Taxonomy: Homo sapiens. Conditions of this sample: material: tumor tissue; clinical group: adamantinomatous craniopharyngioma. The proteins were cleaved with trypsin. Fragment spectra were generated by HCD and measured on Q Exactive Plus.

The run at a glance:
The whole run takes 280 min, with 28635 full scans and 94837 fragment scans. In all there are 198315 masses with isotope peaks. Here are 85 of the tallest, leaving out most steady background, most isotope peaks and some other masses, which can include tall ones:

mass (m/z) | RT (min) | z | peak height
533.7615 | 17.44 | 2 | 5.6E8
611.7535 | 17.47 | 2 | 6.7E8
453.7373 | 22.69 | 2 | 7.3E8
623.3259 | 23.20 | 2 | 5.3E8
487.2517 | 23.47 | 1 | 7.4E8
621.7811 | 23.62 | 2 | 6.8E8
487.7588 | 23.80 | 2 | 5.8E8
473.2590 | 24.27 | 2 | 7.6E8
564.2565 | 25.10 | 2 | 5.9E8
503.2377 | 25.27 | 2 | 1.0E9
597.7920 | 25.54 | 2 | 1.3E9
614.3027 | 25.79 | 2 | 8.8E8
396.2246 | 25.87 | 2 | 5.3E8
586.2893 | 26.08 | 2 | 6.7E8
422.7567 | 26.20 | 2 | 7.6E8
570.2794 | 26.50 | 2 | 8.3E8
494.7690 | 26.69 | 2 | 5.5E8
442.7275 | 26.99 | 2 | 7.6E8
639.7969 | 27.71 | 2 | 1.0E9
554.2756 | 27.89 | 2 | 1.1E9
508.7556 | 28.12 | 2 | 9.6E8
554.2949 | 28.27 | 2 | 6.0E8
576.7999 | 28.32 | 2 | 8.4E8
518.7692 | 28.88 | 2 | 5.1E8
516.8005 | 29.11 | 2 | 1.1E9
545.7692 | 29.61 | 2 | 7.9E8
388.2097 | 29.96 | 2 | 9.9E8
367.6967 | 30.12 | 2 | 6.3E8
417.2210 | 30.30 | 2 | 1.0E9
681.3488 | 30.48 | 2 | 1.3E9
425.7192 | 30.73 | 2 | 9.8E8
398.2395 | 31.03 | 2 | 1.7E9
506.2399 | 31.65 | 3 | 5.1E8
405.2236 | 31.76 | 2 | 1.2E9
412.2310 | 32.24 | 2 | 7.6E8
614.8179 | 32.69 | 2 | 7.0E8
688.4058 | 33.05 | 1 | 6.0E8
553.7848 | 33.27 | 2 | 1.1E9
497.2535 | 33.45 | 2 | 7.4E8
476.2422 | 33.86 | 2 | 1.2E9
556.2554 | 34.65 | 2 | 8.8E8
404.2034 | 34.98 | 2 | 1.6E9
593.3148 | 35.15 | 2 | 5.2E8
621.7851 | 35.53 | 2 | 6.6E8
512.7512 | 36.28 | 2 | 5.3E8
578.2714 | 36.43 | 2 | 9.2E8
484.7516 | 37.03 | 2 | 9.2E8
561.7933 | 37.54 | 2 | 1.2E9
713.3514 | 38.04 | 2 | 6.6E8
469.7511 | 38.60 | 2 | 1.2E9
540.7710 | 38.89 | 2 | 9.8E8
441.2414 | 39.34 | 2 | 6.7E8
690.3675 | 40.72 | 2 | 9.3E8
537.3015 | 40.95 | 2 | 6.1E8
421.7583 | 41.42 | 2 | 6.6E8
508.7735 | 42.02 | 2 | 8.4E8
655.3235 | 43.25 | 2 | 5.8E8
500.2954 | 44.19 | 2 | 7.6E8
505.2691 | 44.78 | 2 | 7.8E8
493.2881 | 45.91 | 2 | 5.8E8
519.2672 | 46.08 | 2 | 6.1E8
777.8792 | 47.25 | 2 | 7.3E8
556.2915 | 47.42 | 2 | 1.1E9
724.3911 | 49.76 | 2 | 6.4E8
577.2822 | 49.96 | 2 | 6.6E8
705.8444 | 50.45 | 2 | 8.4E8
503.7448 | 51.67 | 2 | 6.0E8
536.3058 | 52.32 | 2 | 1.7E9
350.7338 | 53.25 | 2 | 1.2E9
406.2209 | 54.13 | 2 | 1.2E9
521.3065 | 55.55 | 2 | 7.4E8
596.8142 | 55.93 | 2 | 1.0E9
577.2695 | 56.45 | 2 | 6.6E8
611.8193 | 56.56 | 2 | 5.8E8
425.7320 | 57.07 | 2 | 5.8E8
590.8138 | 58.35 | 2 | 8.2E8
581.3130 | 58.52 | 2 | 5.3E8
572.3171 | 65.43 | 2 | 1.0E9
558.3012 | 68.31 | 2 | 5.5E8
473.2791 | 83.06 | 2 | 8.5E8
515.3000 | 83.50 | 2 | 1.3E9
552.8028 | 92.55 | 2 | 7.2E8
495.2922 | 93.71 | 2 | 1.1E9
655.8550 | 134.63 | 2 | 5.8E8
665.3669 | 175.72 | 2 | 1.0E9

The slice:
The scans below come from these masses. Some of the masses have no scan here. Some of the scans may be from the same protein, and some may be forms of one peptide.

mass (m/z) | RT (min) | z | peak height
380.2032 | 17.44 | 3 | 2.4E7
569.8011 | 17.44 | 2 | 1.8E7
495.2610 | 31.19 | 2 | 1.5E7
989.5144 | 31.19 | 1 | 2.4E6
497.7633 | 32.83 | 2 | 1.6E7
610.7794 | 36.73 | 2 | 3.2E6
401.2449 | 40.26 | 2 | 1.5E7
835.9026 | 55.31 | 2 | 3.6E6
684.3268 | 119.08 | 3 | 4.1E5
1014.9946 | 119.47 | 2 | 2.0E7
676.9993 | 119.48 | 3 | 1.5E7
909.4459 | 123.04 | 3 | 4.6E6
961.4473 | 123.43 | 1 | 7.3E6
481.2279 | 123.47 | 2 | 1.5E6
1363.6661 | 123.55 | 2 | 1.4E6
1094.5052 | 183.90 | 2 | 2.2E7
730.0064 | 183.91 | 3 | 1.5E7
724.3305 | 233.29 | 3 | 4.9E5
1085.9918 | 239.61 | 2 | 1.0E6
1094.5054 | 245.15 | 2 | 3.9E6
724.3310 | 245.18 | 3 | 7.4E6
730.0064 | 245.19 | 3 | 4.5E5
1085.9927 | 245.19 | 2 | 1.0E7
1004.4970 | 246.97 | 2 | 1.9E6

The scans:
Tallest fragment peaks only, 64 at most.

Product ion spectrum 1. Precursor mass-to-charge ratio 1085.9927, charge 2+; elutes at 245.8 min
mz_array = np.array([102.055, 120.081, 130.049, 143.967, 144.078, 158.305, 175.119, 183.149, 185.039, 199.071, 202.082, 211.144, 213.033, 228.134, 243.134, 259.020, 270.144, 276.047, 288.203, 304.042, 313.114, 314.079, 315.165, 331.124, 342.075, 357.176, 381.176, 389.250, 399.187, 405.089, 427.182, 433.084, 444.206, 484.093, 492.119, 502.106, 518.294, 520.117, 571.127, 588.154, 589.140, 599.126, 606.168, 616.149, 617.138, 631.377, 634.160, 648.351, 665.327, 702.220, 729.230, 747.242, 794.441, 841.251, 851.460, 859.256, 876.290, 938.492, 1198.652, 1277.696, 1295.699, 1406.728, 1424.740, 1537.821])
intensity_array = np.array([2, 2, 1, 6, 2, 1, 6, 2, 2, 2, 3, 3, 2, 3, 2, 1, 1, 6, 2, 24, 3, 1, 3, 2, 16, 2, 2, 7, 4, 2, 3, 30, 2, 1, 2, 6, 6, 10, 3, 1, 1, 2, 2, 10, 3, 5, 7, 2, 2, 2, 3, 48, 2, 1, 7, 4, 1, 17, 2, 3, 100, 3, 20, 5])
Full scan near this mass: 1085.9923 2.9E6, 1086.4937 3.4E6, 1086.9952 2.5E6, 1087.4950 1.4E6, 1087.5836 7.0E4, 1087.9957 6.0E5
Best hit: none found

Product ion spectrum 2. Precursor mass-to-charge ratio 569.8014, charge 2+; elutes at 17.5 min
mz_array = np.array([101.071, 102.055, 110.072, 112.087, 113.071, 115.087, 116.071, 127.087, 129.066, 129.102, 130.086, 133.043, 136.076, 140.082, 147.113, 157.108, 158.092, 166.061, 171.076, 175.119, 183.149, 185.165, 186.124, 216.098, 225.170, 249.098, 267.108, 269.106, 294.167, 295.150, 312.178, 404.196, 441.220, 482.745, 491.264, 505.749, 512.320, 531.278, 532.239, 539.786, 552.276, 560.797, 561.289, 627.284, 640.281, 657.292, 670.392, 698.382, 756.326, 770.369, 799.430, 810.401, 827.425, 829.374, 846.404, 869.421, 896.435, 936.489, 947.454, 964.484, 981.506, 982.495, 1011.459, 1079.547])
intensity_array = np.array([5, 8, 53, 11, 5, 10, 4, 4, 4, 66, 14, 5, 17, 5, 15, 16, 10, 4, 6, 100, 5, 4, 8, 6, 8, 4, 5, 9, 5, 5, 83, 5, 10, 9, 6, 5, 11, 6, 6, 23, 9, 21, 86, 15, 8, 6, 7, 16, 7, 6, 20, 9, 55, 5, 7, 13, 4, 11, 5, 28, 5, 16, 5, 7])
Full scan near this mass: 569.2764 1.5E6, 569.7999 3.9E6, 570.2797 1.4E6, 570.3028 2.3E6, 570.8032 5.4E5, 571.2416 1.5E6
Best hit: RLLEGEEHR
How sure: secure, 99%
Fragment assignments: 175.119 y1; 561.289 prec-NH3++; 312.178 y2; 827.425 b7; 110.072 imm. H; 964.484 b8; 560.797 prec-H2O++; 799.430 a7; 157.108 y1-H2O; 698.382 b6; 982.495 y8; 627.284 y5; 512.320 b4; 112.087 imm. R-NH3; 936.489 a8; 158.092 y1-NH3; 441.220 y3; 482.745 b8++; 810.401 b7-NH3; 102.055 imm. E; 670.392 a6; 756.326 y6; 295.150 y2-NH3; 294.167 y2-H2O; 267.108 int. EH; 947.454 b8-NH3; 249.098 int. EH-H2O

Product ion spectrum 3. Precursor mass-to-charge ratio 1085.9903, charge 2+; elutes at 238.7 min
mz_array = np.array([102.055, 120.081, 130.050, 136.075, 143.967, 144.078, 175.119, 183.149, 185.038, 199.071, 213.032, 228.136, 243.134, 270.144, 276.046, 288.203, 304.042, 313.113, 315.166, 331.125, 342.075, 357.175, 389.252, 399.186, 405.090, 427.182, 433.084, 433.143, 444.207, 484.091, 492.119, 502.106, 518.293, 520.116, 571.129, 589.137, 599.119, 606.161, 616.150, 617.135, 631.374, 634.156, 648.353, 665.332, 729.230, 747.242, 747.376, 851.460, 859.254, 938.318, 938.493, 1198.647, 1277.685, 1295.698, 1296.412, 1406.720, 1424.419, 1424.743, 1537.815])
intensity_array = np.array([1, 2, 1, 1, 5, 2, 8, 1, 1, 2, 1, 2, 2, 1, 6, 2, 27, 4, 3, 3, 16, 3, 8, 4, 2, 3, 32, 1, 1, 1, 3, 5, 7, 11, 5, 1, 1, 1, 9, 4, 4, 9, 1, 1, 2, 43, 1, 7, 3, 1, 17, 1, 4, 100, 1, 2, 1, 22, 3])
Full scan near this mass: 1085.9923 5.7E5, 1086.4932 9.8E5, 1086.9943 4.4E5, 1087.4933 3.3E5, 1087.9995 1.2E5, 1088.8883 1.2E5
Best hit: C(+39.99)C(+57.02)ESNLEPLFSGYIETLR
How sure: probable, 90%
Fragment assignments: 1295.698 y11; 747.242 b6; 433.084 b3; 304.042 b2; 1424.743 y12; 938.493 y8; 520.116 b4; 634.156 b5; 616.150 b5-H2O; 175.119 y1; 389.252 y3; 851.460 y7; 518.293 y4; 276.046 a2; 502.106 b4-H2O; 617.135 b5-NH3; 631.374 y5; 1277.685 y11-H2O; 313.113 int. ESN-H2O; 1537.815 y13; 859.254 b7-NH3; 357.175 int. NLE; 492.119 a4; 331.125 int. ESN; 315.166 int. SNL; 228.136 int. NL; 288.203 y2; 405.090 a3; 120.081 imm. F; 1406.720 y12-H2O; 243.134 int. LE; 729.230 b6-H2O; 1198.647 y10; 606.161 a5; 444.207 int. ESNL; 102.055 imm. E; 136.075 imm. Y; 665.332 int. PLFSGY; 648.353 y11++

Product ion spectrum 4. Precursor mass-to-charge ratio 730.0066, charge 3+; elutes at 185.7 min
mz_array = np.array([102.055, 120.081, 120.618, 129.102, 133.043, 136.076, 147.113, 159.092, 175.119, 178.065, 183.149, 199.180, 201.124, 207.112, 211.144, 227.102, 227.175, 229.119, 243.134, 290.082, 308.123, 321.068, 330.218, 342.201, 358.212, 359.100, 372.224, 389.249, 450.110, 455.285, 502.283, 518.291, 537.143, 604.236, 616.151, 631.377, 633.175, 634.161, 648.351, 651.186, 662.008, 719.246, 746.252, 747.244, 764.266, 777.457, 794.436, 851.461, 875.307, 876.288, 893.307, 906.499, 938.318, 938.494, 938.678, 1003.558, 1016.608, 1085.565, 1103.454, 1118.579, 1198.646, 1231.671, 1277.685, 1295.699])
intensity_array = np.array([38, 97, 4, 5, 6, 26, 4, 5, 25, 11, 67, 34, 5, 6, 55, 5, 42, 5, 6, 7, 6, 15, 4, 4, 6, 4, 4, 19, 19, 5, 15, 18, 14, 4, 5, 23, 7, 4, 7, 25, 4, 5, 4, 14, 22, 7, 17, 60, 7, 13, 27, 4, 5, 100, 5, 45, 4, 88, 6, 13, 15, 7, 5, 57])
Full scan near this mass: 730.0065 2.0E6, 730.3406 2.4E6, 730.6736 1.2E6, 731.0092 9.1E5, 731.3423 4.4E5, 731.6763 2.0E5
Against scan 3, this peptide measures about 17.03 Da heavier. The peaks in common include that scan's y3, y4, y5, y7, y8, y10, y11 and y11++. Shifted by that mass: scan 3's b2 to 321.068, b3 to 450.110, b4 to 537.143, b5 to 651.186, b6 to 764.266.
Best hit: C(+57.02)C(+57.02)ESNLEPLFSGYIETLR
How sure: secure, 99%
Fragment assignments: 938.494 y8; 120.081 imm. F; 1085.565 y9; 183.149 int. PL-CO; 851.461 y7; 1295.699 y11; 211.144 int. PL; 102.055 imm. E; 893.307 b7; 136.076 imm. Y; 175.119 y1; 651.186 b5; 631.377 y5; 764.266 b6; 450.110 b3; 389.249 y3; 518.291 y4; 794.436 y6; 1198.646 y10; 321.068 b2; 537.143 b4; 747.244 b6-NH3; 876.288 b7-NH3; 633.175 b5-H2O; 648.351 y11++; 875.307 b7-H2O; 290.082 int. C(+57.02)E; 308.123 int. SGY; 243.134 int. LE; 358.212 int. PLF; 1103.454 b9; 133.043 a1; 227.102 int. EP; 1277.685 y11-H2O; 634.161 b5-NH3; 372.224 y3-NH3; 746.252 b6-H2O

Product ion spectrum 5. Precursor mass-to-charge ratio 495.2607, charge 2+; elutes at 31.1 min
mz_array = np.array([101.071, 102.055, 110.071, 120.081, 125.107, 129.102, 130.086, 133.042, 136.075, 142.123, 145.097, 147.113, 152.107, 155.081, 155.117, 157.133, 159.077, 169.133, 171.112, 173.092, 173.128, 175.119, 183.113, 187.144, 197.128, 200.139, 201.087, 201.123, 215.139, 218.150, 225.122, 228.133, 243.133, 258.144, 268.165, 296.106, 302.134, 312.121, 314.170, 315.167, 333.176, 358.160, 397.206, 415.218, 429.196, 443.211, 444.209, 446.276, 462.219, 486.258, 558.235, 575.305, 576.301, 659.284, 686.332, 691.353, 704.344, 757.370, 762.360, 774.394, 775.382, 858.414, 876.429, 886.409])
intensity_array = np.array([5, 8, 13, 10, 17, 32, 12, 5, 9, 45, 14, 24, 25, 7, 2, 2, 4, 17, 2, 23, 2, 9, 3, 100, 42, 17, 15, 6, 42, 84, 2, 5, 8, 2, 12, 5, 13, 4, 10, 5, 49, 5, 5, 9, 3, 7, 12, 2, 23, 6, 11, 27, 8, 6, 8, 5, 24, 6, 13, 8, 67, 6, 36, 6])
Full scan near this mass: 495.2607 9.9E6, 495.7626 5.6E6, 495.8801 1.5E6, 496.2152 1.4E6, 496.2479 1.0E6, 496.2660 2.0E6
Best hit: LTAEIEN(+0.98)AK
How sure: secure, 99%
Fragment assignments: 187.144 a2; 218.150 y2; 775.382 y7; 333.176 y3; 197.128 b2-H2O; 215.139 b2; 876.429 y8; 129.102 y1-H2O; 575.305 y5; 704.344 y6; 147.113 y1; 173.092 int. TA; 462.219 y4; 200.139 y2-H2O; 201.087 int. AE; 145.097 int. TA-CO; 302.134 int. TAE; 268.165 b3-H2O; 444.209 y4-H2O; 130.086 y1-NH3; 314.170 int. AEI; 415.218 b4; 102.055 imm. E; 243.133 int. EI; 686.332 y6-H2O; 155.081 int. TA-H2O; 443.211 int. AEIE; 486.258 prec-H2O++; 858.414 y8-H2O; 201.123 y2-NH3; 757.370 y7-H2O; 358.160 int. IEN(+0.98); 397.206 b4-H2O; 315.167 y3-H2O; 429.196 int. IEN(+0.98)A; 225.122 int. EI-H2O

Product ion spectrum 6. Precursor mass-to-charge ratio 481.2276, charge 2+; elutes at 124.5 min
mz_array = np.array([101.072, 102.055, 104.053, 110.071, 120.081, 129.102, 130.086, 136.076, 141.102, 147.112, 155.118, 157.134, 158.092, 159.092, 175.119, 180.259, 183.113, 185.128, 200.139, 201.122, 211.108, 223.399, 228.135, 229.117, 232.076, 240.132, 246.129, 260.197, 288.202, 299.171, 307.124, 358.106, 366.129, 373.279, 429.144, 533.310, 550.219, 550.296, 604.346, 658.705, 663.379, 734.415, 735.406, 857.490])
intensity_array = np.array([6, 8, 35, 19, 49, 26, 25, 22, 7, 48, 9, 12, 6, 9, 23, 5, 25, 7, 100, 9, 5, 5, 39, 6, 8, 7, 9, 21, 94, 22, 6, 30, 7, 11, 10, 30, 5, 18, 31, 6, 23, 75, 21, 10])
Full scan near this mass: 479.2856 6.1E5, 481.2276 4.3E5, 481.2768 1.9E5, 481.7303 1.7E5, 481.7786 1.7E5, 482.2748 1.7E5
Best hit: (-17.03)-QDMAC(+57.02)LLK
How sure: secure, 99%
Fragment assignments: 147.112 y1; 104.053 imm. M; 604.346 y5; 358.106 b3; 533.310 y4; 129.102 y1-H2O; 130.086 y1-NH3; 260.197 y2; 373.279 y3; 429.144 b4; 101.072 imm. Q

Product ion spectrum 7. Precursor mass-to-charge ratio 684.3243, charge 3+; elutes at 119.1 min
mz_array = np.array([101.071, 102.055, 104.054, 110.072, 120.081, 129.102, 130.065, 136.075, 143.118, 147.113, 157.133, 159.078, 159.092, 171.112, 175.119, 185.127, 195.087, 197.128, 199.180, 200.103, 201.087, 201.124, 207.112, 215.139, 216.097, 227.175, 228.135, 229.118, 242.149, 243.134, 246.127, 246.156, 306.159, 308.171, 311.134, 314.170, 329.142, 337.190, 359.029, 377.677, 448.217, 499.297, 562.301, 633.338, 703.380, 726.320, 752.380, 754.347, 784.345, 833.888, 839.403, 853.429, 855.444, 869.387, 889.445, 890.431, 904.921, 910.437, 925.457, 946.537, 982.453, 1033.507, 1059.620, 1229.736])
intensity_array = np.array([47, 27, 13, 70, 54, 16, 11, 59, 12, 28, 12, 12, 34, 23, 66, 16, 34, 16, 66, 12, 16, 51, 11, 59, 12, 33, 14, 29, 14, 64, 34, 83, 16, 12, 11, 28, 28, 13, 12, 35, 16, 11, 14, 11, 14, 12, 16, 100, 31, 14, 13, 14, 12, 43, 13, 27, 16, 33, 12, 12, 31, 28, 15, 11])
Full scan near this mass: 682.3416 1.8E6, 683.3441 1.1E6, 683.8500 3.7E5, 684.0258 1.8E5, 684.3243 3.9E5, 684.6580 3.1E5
Best hit: LEAAVAEAEQQGEAALSDAR with a sodium ion in place of a proton (+21.982 Da) (unlocalised)
How sure: uncertain, 40%
Fragment assignments: 246.156 y2; 175.119 y1; 243.134 b2; 215.139 a2; 101.071 imm. Q; 784.345 y15++; 314.170 b3; 102.055 imm. E; 448.217 y4; 904.921 y18++; 833.888 y16++; 242.149 int. AAV; 703.380 y7; 889.445 y9; 216.097 y4-NH3++

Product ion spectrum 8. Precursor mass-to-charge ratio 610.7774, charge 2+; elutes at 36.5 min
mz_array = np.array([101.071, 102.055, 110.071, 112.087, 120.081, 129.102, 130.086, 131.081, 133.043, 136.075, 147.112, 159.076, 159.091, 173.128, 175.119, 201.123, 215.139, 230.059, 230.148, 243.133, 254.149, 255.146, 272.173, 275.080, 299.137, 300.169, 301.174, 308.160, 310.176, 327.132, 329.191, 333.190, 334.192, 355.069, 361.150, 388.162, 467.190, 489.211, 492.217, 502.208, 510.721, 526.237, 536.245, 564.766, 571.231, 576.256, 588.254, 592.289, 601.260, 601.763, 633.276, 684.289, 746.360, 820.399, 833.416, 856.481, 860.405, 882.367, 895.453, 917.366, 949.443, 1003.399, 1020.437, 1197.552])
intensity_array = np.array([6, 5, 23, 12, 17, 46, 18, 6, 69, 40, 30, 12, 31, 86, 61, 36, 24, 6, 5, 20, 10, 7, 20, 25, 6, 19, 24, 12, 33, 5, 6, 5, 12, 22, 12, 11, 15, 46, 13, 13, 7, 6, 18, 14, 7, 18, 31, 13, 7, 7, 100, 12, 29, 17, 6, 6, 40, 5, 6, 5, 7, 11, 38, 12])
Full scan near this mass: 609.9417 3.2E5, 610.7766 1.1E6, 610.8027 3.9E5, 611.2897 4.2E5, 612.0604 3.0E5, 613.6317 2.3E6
Best hit: SLC(+57.02)NLGSC(+57.02)GPR
How sure: secure, 99%
Fragment assignments: 633.276 y6; 173.128 a2; 133.043 imm. C(cam); 175.119 y1; 860.405 y8; 1020.437 y9; 201.123 b2; 746.360 y7; 272.173 y2; 576.256 y5; 502.208 y9-NH3++; 361.150 b3; 112.087 imm. R-NH3; 1003.399 y9-NH3; 388.162 int. LC(+57.02)N; 510.721 y9++; 255.146 y2-NH3; 329.191 y3

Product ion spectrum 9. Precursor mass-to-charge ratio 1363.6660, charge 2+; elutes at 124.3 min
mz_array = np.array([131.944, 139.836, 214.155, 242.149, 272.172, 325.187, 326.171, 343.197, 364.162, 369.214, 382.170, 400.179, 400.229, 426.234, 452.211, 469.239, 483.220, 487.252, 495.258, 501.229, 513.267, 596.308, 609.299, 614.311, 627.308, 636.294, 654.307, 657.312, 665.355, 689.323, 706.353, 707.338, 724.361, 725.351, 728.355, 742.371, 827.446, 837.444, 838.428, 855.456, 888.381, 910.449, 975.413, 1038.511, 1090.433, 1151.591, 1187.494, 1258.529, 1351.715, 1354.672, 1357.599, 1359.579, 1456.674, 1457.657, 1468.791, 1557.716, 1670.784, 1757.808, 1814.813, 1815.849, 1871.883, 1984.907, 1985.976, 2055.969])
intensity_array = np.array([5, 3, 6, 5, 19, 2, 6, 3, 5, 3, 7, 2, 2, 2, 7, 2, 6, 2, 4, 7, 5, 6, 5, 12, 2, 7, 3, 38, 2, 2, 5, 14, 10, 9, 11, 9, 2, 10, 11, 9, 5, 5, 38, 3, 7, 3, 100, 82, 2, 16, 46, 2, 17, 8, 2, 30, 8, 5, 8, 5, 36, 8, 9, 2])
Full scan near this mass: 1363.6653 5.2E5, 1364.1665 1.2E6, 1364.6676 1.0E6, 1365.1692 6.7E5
Best hit: QITSGPSAIGGSITVVAPDSC(+57.02)APC(+57.02)QPR
How sure: secure, 99%
Fragment assignments: 1187.494 y10; 1258.529 y11; 1357.599 y12; 975.413 y8; 657.312 y5; 1871.883 y18; 1557.716 y14; 272.172 y2; 1456.674 y13; 1354.672 prec-H2O++; 728.355 y6; 838.428 b9-NH3; 724.361 b8-H2O; 837.444 b9-H2O; 742.371 b8; 725.351 b8-NH3; 855.456 b9; 1670.784 y15; 1090.433 y9; 214.155 a2; 326.171 b3-NH3; 242.149 b2; 1757.808 y16; 888.381 y7; 1151.591 b13-H2O; 654.307 b7-NH3; 369.214 int. PSAI; 343.197 b3; 1038.511 b12-H2O; 469.239 b5-H2O; 426.234 int. PSAIG; 1351.715 b15-H2O; 487.252 b5; 1468.791 b16; 2055.969 y20; 400.229 y3; 325.187 b3-H2O

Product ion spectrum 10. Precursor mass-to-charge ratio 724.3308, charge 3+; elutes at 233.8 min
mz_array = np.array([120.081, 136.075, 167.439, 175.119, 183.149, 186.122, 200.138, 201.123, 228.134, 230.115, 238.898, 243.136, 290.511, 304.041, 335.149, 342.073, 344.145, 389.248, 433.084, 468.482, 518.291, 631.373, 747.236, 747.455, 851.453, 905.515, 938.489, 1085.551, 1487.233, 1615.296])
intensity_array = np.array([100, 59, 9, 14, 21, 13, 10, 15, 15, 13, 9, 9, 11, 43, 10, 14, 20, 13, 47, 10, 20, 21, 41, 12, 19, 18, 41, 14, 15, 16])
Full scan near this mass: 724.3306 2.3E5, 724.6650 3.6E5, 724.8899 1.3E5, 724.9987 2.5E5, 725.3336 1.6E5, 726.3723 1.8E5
The same neutral mass as scan 3, at another charge, but 5 min earlier. Shared peaks include scan 3's b3, b6, y1, y3, y4, y5, y7 and y8.
Best hit: C(+39.99)C(+57.02)ESNLEPLFSGYIETLR
How sure: probable, 90%
Fragment assignments: 120.081 imm. F; 136.075 imm. Y; 433.084 b3; 304.041 b2; 747.236 b6; 938.489 y8; 631.373 y5; 518.291 y4; 851.453 y7; 228.134 int. NL; 175.119 y1; 1085.551 y9; 186.122 y3-H2O++; 389.248 y3; 200.138 int. NL-CO

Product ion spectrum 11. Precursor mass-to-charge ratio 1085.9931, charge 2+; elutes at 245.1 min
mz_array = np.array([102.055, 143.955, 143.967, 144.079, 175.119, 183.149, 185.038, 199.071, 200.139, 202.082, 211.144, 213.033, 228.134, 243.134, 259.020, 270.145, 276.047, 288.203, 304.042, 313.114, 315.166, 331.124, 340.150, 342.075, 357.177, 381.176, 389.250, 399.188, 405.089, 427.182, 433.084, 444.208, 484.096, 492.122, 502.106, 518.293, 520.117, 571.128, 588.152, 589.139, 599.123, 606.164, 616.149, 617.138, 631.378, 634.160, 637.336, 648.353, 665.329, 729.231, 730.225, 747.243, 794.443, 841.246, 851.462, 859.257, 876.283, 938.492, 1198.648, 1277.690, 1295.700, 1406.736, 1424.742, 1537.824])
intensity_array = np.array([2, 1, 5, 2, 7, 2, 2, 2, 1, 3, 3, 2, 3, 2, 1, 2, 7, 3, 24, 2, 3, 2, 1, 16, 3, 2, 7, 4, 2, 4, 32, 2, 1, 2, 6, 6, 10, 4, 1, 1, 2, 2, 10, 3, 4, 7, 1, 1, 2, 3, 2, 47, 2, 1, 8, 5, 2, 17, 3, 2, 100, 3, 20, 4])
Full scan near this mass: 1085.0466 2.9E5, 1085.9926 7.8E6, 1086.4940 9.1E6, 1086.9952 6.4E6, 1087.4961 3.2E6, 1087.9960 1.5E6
Best hit: unknown

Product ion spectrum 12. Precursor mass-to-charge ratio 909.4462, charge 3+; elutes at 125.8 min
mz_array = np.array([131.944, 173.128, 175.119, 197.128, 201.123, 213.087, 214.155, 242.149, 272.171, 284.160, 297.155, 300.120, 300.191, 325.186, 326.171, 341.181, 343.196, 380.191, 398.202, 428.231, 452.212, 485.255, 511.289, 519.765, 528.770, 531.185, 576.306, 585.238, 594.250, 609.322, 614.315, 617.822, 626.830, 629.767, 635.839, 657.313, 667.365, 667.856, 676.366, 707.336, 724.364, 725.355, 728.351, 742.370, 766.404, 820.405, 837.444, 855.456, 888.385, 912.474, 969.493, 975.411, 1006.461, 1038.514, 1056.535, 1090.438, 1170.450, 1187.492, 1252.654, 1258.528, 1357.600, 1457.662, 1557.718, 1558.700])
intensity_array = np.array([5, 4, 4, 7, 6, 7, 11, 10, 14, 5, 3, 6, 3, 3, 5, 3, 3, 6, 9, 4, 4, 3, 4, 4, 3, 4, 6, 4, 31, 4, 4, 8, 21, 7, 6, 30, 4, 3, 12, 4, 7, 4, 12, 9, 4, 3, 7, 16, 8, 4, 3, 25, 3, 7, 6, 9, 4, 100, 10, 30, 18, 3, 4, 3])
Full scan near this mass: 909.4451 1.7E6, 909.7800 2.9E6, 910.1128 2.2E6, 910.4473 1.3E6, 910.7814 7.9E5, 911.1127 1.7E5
Same neutral mass as scan 9, at another charge. Recurring here: scan 9's y6, y7, y8, y9, y10, y11, y12 and y14.
Best hit: QITSGPSAIGGSITVVAPDSC(+57.02)APC(+57.02)QPR
How sure: secure, 99%
Fragment assignments: 1187.492 y10; 594.250 y10++; 1258.528 y11; 657.313 y5; 975.411 y8; 1357.600 y12; 855.456 b9; 272.171 y2; 728.351 y6; 214.155 a2; 242.149 b2; 1252.654 b14-H2O; 742.370 b8; 1090.438 y9; 888.385 y7; 629.767 y11++; 1038.514 b12-H2O; 213.087 int. PD; 837.444 b9-H2O; 724.364 b8-H2O; 300.120 int. PDS; 1056.535 b12; 201.123 int. SI; 326.171 b3-NH3; 173.128 int. SI-CO; 585.238 y10-H2O++; 912.474 b10; 1557.718 y14; 175.119 y1; 531.185 int. PDSC(+57.02)A; 325.186 b3-H2O; 300.191 int. TVV; 969.493 b11; 343.196 b3

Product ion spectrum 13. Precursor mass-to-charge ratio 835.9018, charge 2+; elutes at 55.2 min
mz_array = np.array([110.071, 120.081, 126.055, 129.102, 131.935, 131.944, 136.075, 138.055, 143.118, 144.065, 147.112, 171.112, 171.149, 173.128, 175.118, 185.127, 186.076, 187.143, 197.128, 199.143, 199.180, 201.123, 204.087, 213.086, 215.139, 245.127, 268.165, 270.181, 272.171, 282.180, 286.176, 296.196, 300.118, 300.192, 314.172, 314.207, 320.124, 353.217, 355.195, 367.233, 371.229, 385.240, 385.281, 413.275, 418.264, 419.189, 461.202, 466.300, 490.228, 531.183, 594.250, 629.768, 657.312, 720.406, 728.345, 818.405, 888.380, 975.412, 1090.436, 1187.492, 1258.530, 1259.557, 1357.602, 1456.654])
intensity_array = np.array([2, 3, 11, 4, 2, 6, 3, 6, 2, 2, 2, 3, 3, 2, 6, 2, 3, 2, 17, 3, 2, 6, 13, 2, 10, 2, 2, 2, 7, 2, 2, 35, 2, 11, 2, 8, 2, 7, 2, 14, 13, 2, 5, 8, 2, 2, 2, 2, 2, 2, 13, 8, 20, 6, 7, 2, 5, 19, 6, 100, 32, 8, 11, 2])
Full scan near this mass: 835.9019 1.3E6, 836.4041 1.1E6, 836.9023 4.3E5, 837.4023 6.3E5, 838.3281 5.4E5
Compared with scan 12, the neutral mass is about 1055.53 Da lighter. Recurring here: scan 12's y7, y8, y9, y10, y10++, y11, y11++ and y12.
Best hit: ITVVAPDSC(+57.02)APC(+57.02)QPR
How sure: secure, 99%
Fragment assignments: 1187.492 y10; 296.196 b3-H2O; 1258.530 y11; 657.312 y5; 975.412 y8; 197.128 b2-H2O; 367.233 int. VVAP; 594.250 y10++; 371.229 int. TVVA; 300.192 int. TVV; 1357.602 y12; 215.139 b2; 413.275 b4; 314.207 b3; 629.768 y11++; 272.171 y2; 728.345 y6; 201.123 int. TV; 175.118 y1; 1090.436 y9; 385.281 a4; 888.380 y7; 171.149 int. VV-CO; 199.143 int. VV; 171.112 int. VA; 268.165 int. VAP; 531.183 int. PDSC(+57.02)A; 187.143 a2; 1456.654 y13; 466.300 b5-H2O; 173.128 int. TV-CO; 270.181 int. VVA; 300.118 int. PDS; 143.118 int. VA-CO; 213.086 int. PD; 282.180 int. TVV-H2O

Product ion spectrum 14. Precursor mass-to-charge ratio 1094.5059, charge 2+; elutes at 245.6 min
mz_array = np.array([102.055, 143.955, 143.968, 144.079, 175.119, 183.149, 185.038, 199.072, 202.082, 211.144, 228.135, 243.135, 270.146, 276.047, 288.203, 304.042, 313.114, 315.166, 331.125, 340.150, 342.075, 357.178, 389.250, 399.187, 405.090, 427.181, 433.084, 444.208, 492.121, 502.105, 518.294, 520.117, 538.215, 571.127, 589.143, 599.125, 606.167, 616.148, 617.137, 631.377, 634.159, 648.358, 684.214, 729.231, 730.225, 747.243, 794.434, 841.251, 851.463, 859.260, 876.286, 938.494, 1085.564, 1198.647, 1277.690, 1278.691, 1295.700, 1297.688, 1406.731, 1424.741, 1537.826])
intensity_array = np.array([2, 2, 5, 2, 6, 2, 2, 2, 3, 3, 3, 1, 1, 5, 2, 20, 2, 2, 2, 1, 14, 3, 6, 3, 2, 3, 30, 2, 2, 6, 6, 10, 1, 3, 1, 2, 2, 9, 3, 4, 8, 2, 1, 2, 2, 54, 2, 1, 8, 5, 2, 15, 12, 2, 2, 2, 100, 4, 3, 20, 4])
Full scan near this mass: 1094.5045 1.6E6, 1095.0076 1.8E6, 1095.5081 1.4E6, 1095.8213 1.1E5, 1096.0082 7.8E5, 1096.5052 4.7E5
The same neutral mass as scan 4, in a different charge state, but 60 min later. The peaks in common include scan 4's y5, y6, y7, y8, y9, y10, y11 and y11++.
Best hit: C(+57.02)C(+57.02)ESNLEPLFSGYIETLR
How sure: secure, 99%
Fragment assignments: 1295.700 y11; 747.243 b6-NH3; 1424.741 y12; 938.494 y8; 1085.564 y9; 851.463 y7; 634.159 b5-NH3; 389.250 y3; 175.119 y1; 518.294 y4; 631.377 y5; 1537.826 y13; 1406.731 y12-H2O; 202.082 int. SN; 228.135 int. NL; 211.144 int. PL; 357.178 int. NLE; 331.125 int. ESN; 1278.691 y11-H2O isotope; 313.114 int. ESN-H2O; 183.149 int. PL-CO; 1198.647 y10; 876.286 b7-NH3; 288.203 y2; 444.208 int. ESNL; 102.055 imm. E; 315.166 int. SNL; 648.358 y11++; 1277.690 y11-H2O; 794.434 y6; 243.135 int. LE

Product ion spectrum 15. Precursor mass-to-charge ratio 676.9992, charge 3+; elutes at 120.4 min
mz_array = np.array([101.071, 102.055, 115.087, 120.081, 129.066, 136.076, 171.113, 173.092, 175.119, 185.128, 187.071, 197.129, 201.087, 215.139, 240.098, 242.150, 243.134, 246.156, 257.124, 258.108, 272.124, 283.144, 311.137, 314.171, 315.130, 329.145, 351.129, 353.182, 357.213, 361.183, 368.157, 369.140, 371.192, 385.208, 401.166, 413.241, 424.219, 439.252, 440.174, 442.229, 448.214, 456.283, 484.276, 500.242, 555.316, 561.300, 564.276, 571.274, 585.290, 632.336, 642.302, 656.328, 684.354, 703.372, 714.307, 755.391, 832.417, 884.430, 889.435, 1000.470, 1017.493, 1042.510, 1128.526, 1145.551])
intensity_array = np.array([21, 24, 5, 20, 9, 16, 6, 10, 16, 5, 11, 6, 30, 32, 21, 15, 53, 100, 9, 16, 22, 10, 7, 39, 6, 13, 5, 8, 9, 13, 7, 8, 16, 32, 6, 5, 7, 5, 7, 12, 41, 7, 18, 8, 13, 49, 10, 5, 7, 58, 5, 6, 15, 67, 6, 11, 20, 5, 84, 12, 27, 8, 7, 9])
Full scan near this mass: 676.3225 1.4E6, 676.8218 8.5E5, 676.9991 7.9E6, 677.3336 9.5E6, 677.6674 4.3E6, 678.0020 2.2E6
Best hit: LEAAVAEAEQQGEAALSDAR
How sure: secure, 99%
Fragment assignments: 246.156 y2; 889.435 y9; 703.372 y7; 632.336 y6; 243.134 b2; 561.300 y5; 448.214 y4; 314.171 b3; 215.139 a2; 385.208 b4; 201.087 int. EA; 1017.493 y10; 102.055 imm. E; 272.124 int. EAA; 101.071 imm. Q; 240.098 int. EQ-H2O; 832.417 y8; 484.276 b5; 258.108 int. EQ; 371.192 int. EAAV; 175.119 y1; 684.354 b7; 242.150 int. AAV; 329.145 int. AEQ; 361.183 y3; 555.316 b6; 1000.470 y10-NH3; 187.071 int. GE; 755.391 b8; 173.092 int. EA-CO; 564.276 y11-H2O++; 357.213 a4; 257.124 int. QQ; 1145.551 y11; 500.242 y10-H2O++; 311.137 int. AEQ-H2O; 456.283 a5; 1128.526 y11-NH3; 171.113 int. AV; 315.130 int. QGE; 401.166 int. AEAE; 884.430 b9; 185.128 int. AL

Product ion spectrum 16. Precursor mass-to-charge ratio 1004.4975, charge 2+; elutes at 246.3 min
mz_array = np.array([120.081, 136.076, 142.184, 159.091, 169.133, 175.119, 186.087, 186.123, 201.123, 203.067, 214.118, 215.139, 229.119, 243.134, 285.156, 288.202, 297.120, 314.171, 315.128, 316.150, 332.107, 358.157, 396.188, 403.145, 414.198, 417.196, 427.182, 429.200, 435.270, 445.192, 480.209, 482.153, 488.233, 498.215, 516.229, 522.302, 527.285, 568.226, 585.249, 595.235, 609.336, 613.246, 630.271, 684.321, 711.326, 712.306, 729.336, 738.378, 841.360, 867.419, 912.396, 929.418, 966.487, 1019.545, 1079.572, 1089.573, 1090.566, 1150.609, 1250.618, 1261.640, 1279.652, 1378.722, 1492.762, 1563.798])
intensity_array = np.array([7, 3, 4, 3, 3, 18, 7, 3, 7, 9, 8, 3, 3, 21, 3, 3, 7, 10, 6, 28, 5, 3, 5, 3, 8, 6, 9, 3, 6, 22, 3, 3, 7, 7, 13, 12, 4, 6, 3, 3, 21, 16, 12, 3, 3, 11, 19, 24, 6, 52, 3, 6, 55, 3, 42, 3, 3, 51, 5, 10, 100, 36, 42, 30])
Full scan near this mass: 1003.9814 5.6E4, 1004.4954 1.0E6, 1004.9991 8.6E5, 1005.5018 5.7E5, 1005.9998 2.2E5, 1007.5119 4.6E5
Best hit: SDLEANVEALVEESSFLR
How sure: secure, 99%
Fragment assignments: 1279.652 y11; 966.487 y8; 867.419 y7; 1150.609 y10; 1079.572 y9; 1492.762 y13; 1378.722 y12; 1563.798 y14; 316.150 b3; 738.378 y6; 445.192 b4; 609.336 y5; 243.134 int. LE; 729.336 b7; 175.119 y1; 613.246 b6-NH3; 516.229 b5; 522.302 y4; 630.271 b6; 314.171 int. LEA; 1261.640 y11-H2O; 427.182 b4-H2O; 203.067 b2; 214.118 int. NV; 414.198 int. EANV; 201.123 int. DL-CO; 498.215 b5-H2O; 297.120 int. EAN-H2O; 488.233 a5; 186.087 int. AN; 120.081 imm. F; 315.128 int. EAN; 929.418 b9; 841.360 b8-NH3; 435.270 y3; 417.196 a4; 358.157 int. DLE; 229.119 int. DL; 288.202 y2; 285.156 int. ANV; 912.396 b9-NH3; 711.326 b7-H2O; 429.200 int. DLEA; 186.123 int. NV-CO; 215.139 int. LE-CO

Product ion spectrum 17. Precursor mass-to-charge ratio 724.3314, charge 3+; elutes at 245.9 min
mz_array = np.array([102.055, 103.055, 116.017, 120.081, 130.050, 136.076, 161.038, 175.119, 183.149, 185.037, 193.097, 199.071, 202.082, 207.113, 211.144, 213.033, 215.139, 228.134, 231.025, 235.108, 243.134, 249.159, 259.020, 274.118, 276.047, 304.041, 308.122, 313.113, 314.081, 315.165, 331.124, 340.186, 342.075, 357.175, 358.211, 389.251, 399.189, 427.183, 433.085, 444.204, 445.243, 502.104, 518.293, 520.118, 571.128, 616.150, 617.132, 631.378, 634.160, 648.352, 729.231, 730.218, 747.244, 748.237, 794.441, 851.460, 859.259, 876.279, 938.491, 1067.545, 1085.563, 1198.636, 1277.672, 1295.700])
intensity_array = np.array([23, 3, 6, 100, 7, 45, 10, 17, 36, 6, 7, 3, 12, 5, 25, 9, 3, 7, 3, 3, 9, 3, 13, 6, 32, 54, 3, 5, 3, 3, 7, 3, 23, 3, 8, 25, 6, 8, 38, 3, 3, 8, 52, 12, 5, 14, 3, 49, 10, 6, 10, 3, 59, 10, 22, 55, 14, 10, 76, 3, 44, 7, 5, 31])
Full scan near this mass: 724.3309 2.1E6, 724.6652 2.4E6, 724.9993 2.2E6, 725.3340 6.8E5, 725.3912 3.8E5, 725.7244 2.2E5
Best hit: none found

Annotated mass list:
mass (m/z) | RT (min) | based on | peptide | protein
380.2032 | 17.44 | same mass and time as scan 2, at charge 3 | RLLEGEEHR | KRT85 (or a close relative)
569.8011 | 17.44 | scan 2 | RLLEGEEHR | KRT85 (or a close relative)
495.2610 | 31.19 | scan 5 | LTAEIEN(+0.98)AK | KRT85 (or a close relative)
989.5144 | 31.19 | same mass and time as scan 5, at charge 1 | LTAEIEN(+0.98)AK | KRT85 (or a close relative)
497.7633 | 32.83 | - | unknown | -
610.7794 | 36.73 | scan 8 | SLC(+57.02)NLGSC(+57.02)GPR | KRT85 (or a close relative)
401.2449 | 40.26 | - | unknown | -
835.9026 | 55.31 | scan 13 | ITVVAPDSC(+57.02)APC(+57.02)QPR | KRT85 (or a close relative)
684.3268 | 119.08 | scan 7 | LEAAVAEAEQQGEAALSDAR + a sodium ion in place of a proton (+21.982 Da) (site open) (only a guess) | KRT85 (or a close relative), if the peptide is right
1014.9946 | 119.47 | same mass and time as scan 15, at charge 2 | LEAAVAEAEQQGEAALSDAR | KRT85 (or a close relative)
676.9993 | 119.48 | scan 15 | LEAAVAEAEQQGEAALSDAR | KRT85 (or a close relative)
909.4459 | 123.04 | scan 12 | QITSGPSAIGGSITVVAPDSC(+57.02)APC(+57.02)QPR | KRT85 (or a close relative)
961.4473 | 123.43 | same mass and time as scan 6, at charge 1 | (-17.03)-QDMAC(+57.02)LLK | KRT85 (or a close relative)
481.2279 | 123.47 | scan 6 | (-17.03)-QDMAC(+57.02)LLK | KRT85 (or a close relative)
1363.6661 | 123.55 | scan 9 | QITSGPSAIGGSITVVAPDSC(+57.02)APC(+57.02)QPR | KRT85 (or a close relative)
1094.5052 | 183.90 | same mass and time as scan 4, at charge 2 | C(+57.02)C(+57.02)ESNLEPLFSGYIETLR | KRT85 (or a close relative)
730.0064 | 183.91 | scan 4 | C(+57.02)C(+57.02)ESNLEPLFSGYIETLR | KRT85 (or a close relative)
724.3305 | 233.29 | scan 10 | C(+39.99)C(+57.02)ESNLEPLFSGYIETLR | KRT85 (or a close relative)
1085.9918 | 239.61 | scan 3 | C(+39.99)C(+57.02)ESNLEPLFSGYIETLR | KRT85 (or a close relative)
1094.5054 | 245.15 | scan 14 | C(+57.02)C(+57.02)ESNLEPLFSGYIETLR | KRT85 (or a close relative)
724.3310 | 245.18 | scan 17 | unknown | -
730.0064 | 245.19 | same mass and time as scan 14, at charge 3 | C(+57.02)C(+57.02)ESNLEPLFSGYIETLR | KRT85 (or a close relative)
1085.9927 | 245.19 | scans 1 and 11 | unknown | -
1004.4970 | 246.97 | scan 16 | SDLEANVEALVEESSFLR | KRT85 (or a close relative)

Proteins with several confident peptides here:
- Scans 2, 3, 4, 5, 6, 8, 9, 10, 12, 13, 14, 15 and 16: 9 peptides of Keratin, type II cuticular Hb5 (KRT85, P78386). These scans cover residues 55-65, 163-180, 240-257, 349-357, 363-382, 397-404, 425-433 and 466-492 of its 507 residues. 2 of the peptides could also come from a close relative. Scan 7 may belong here too.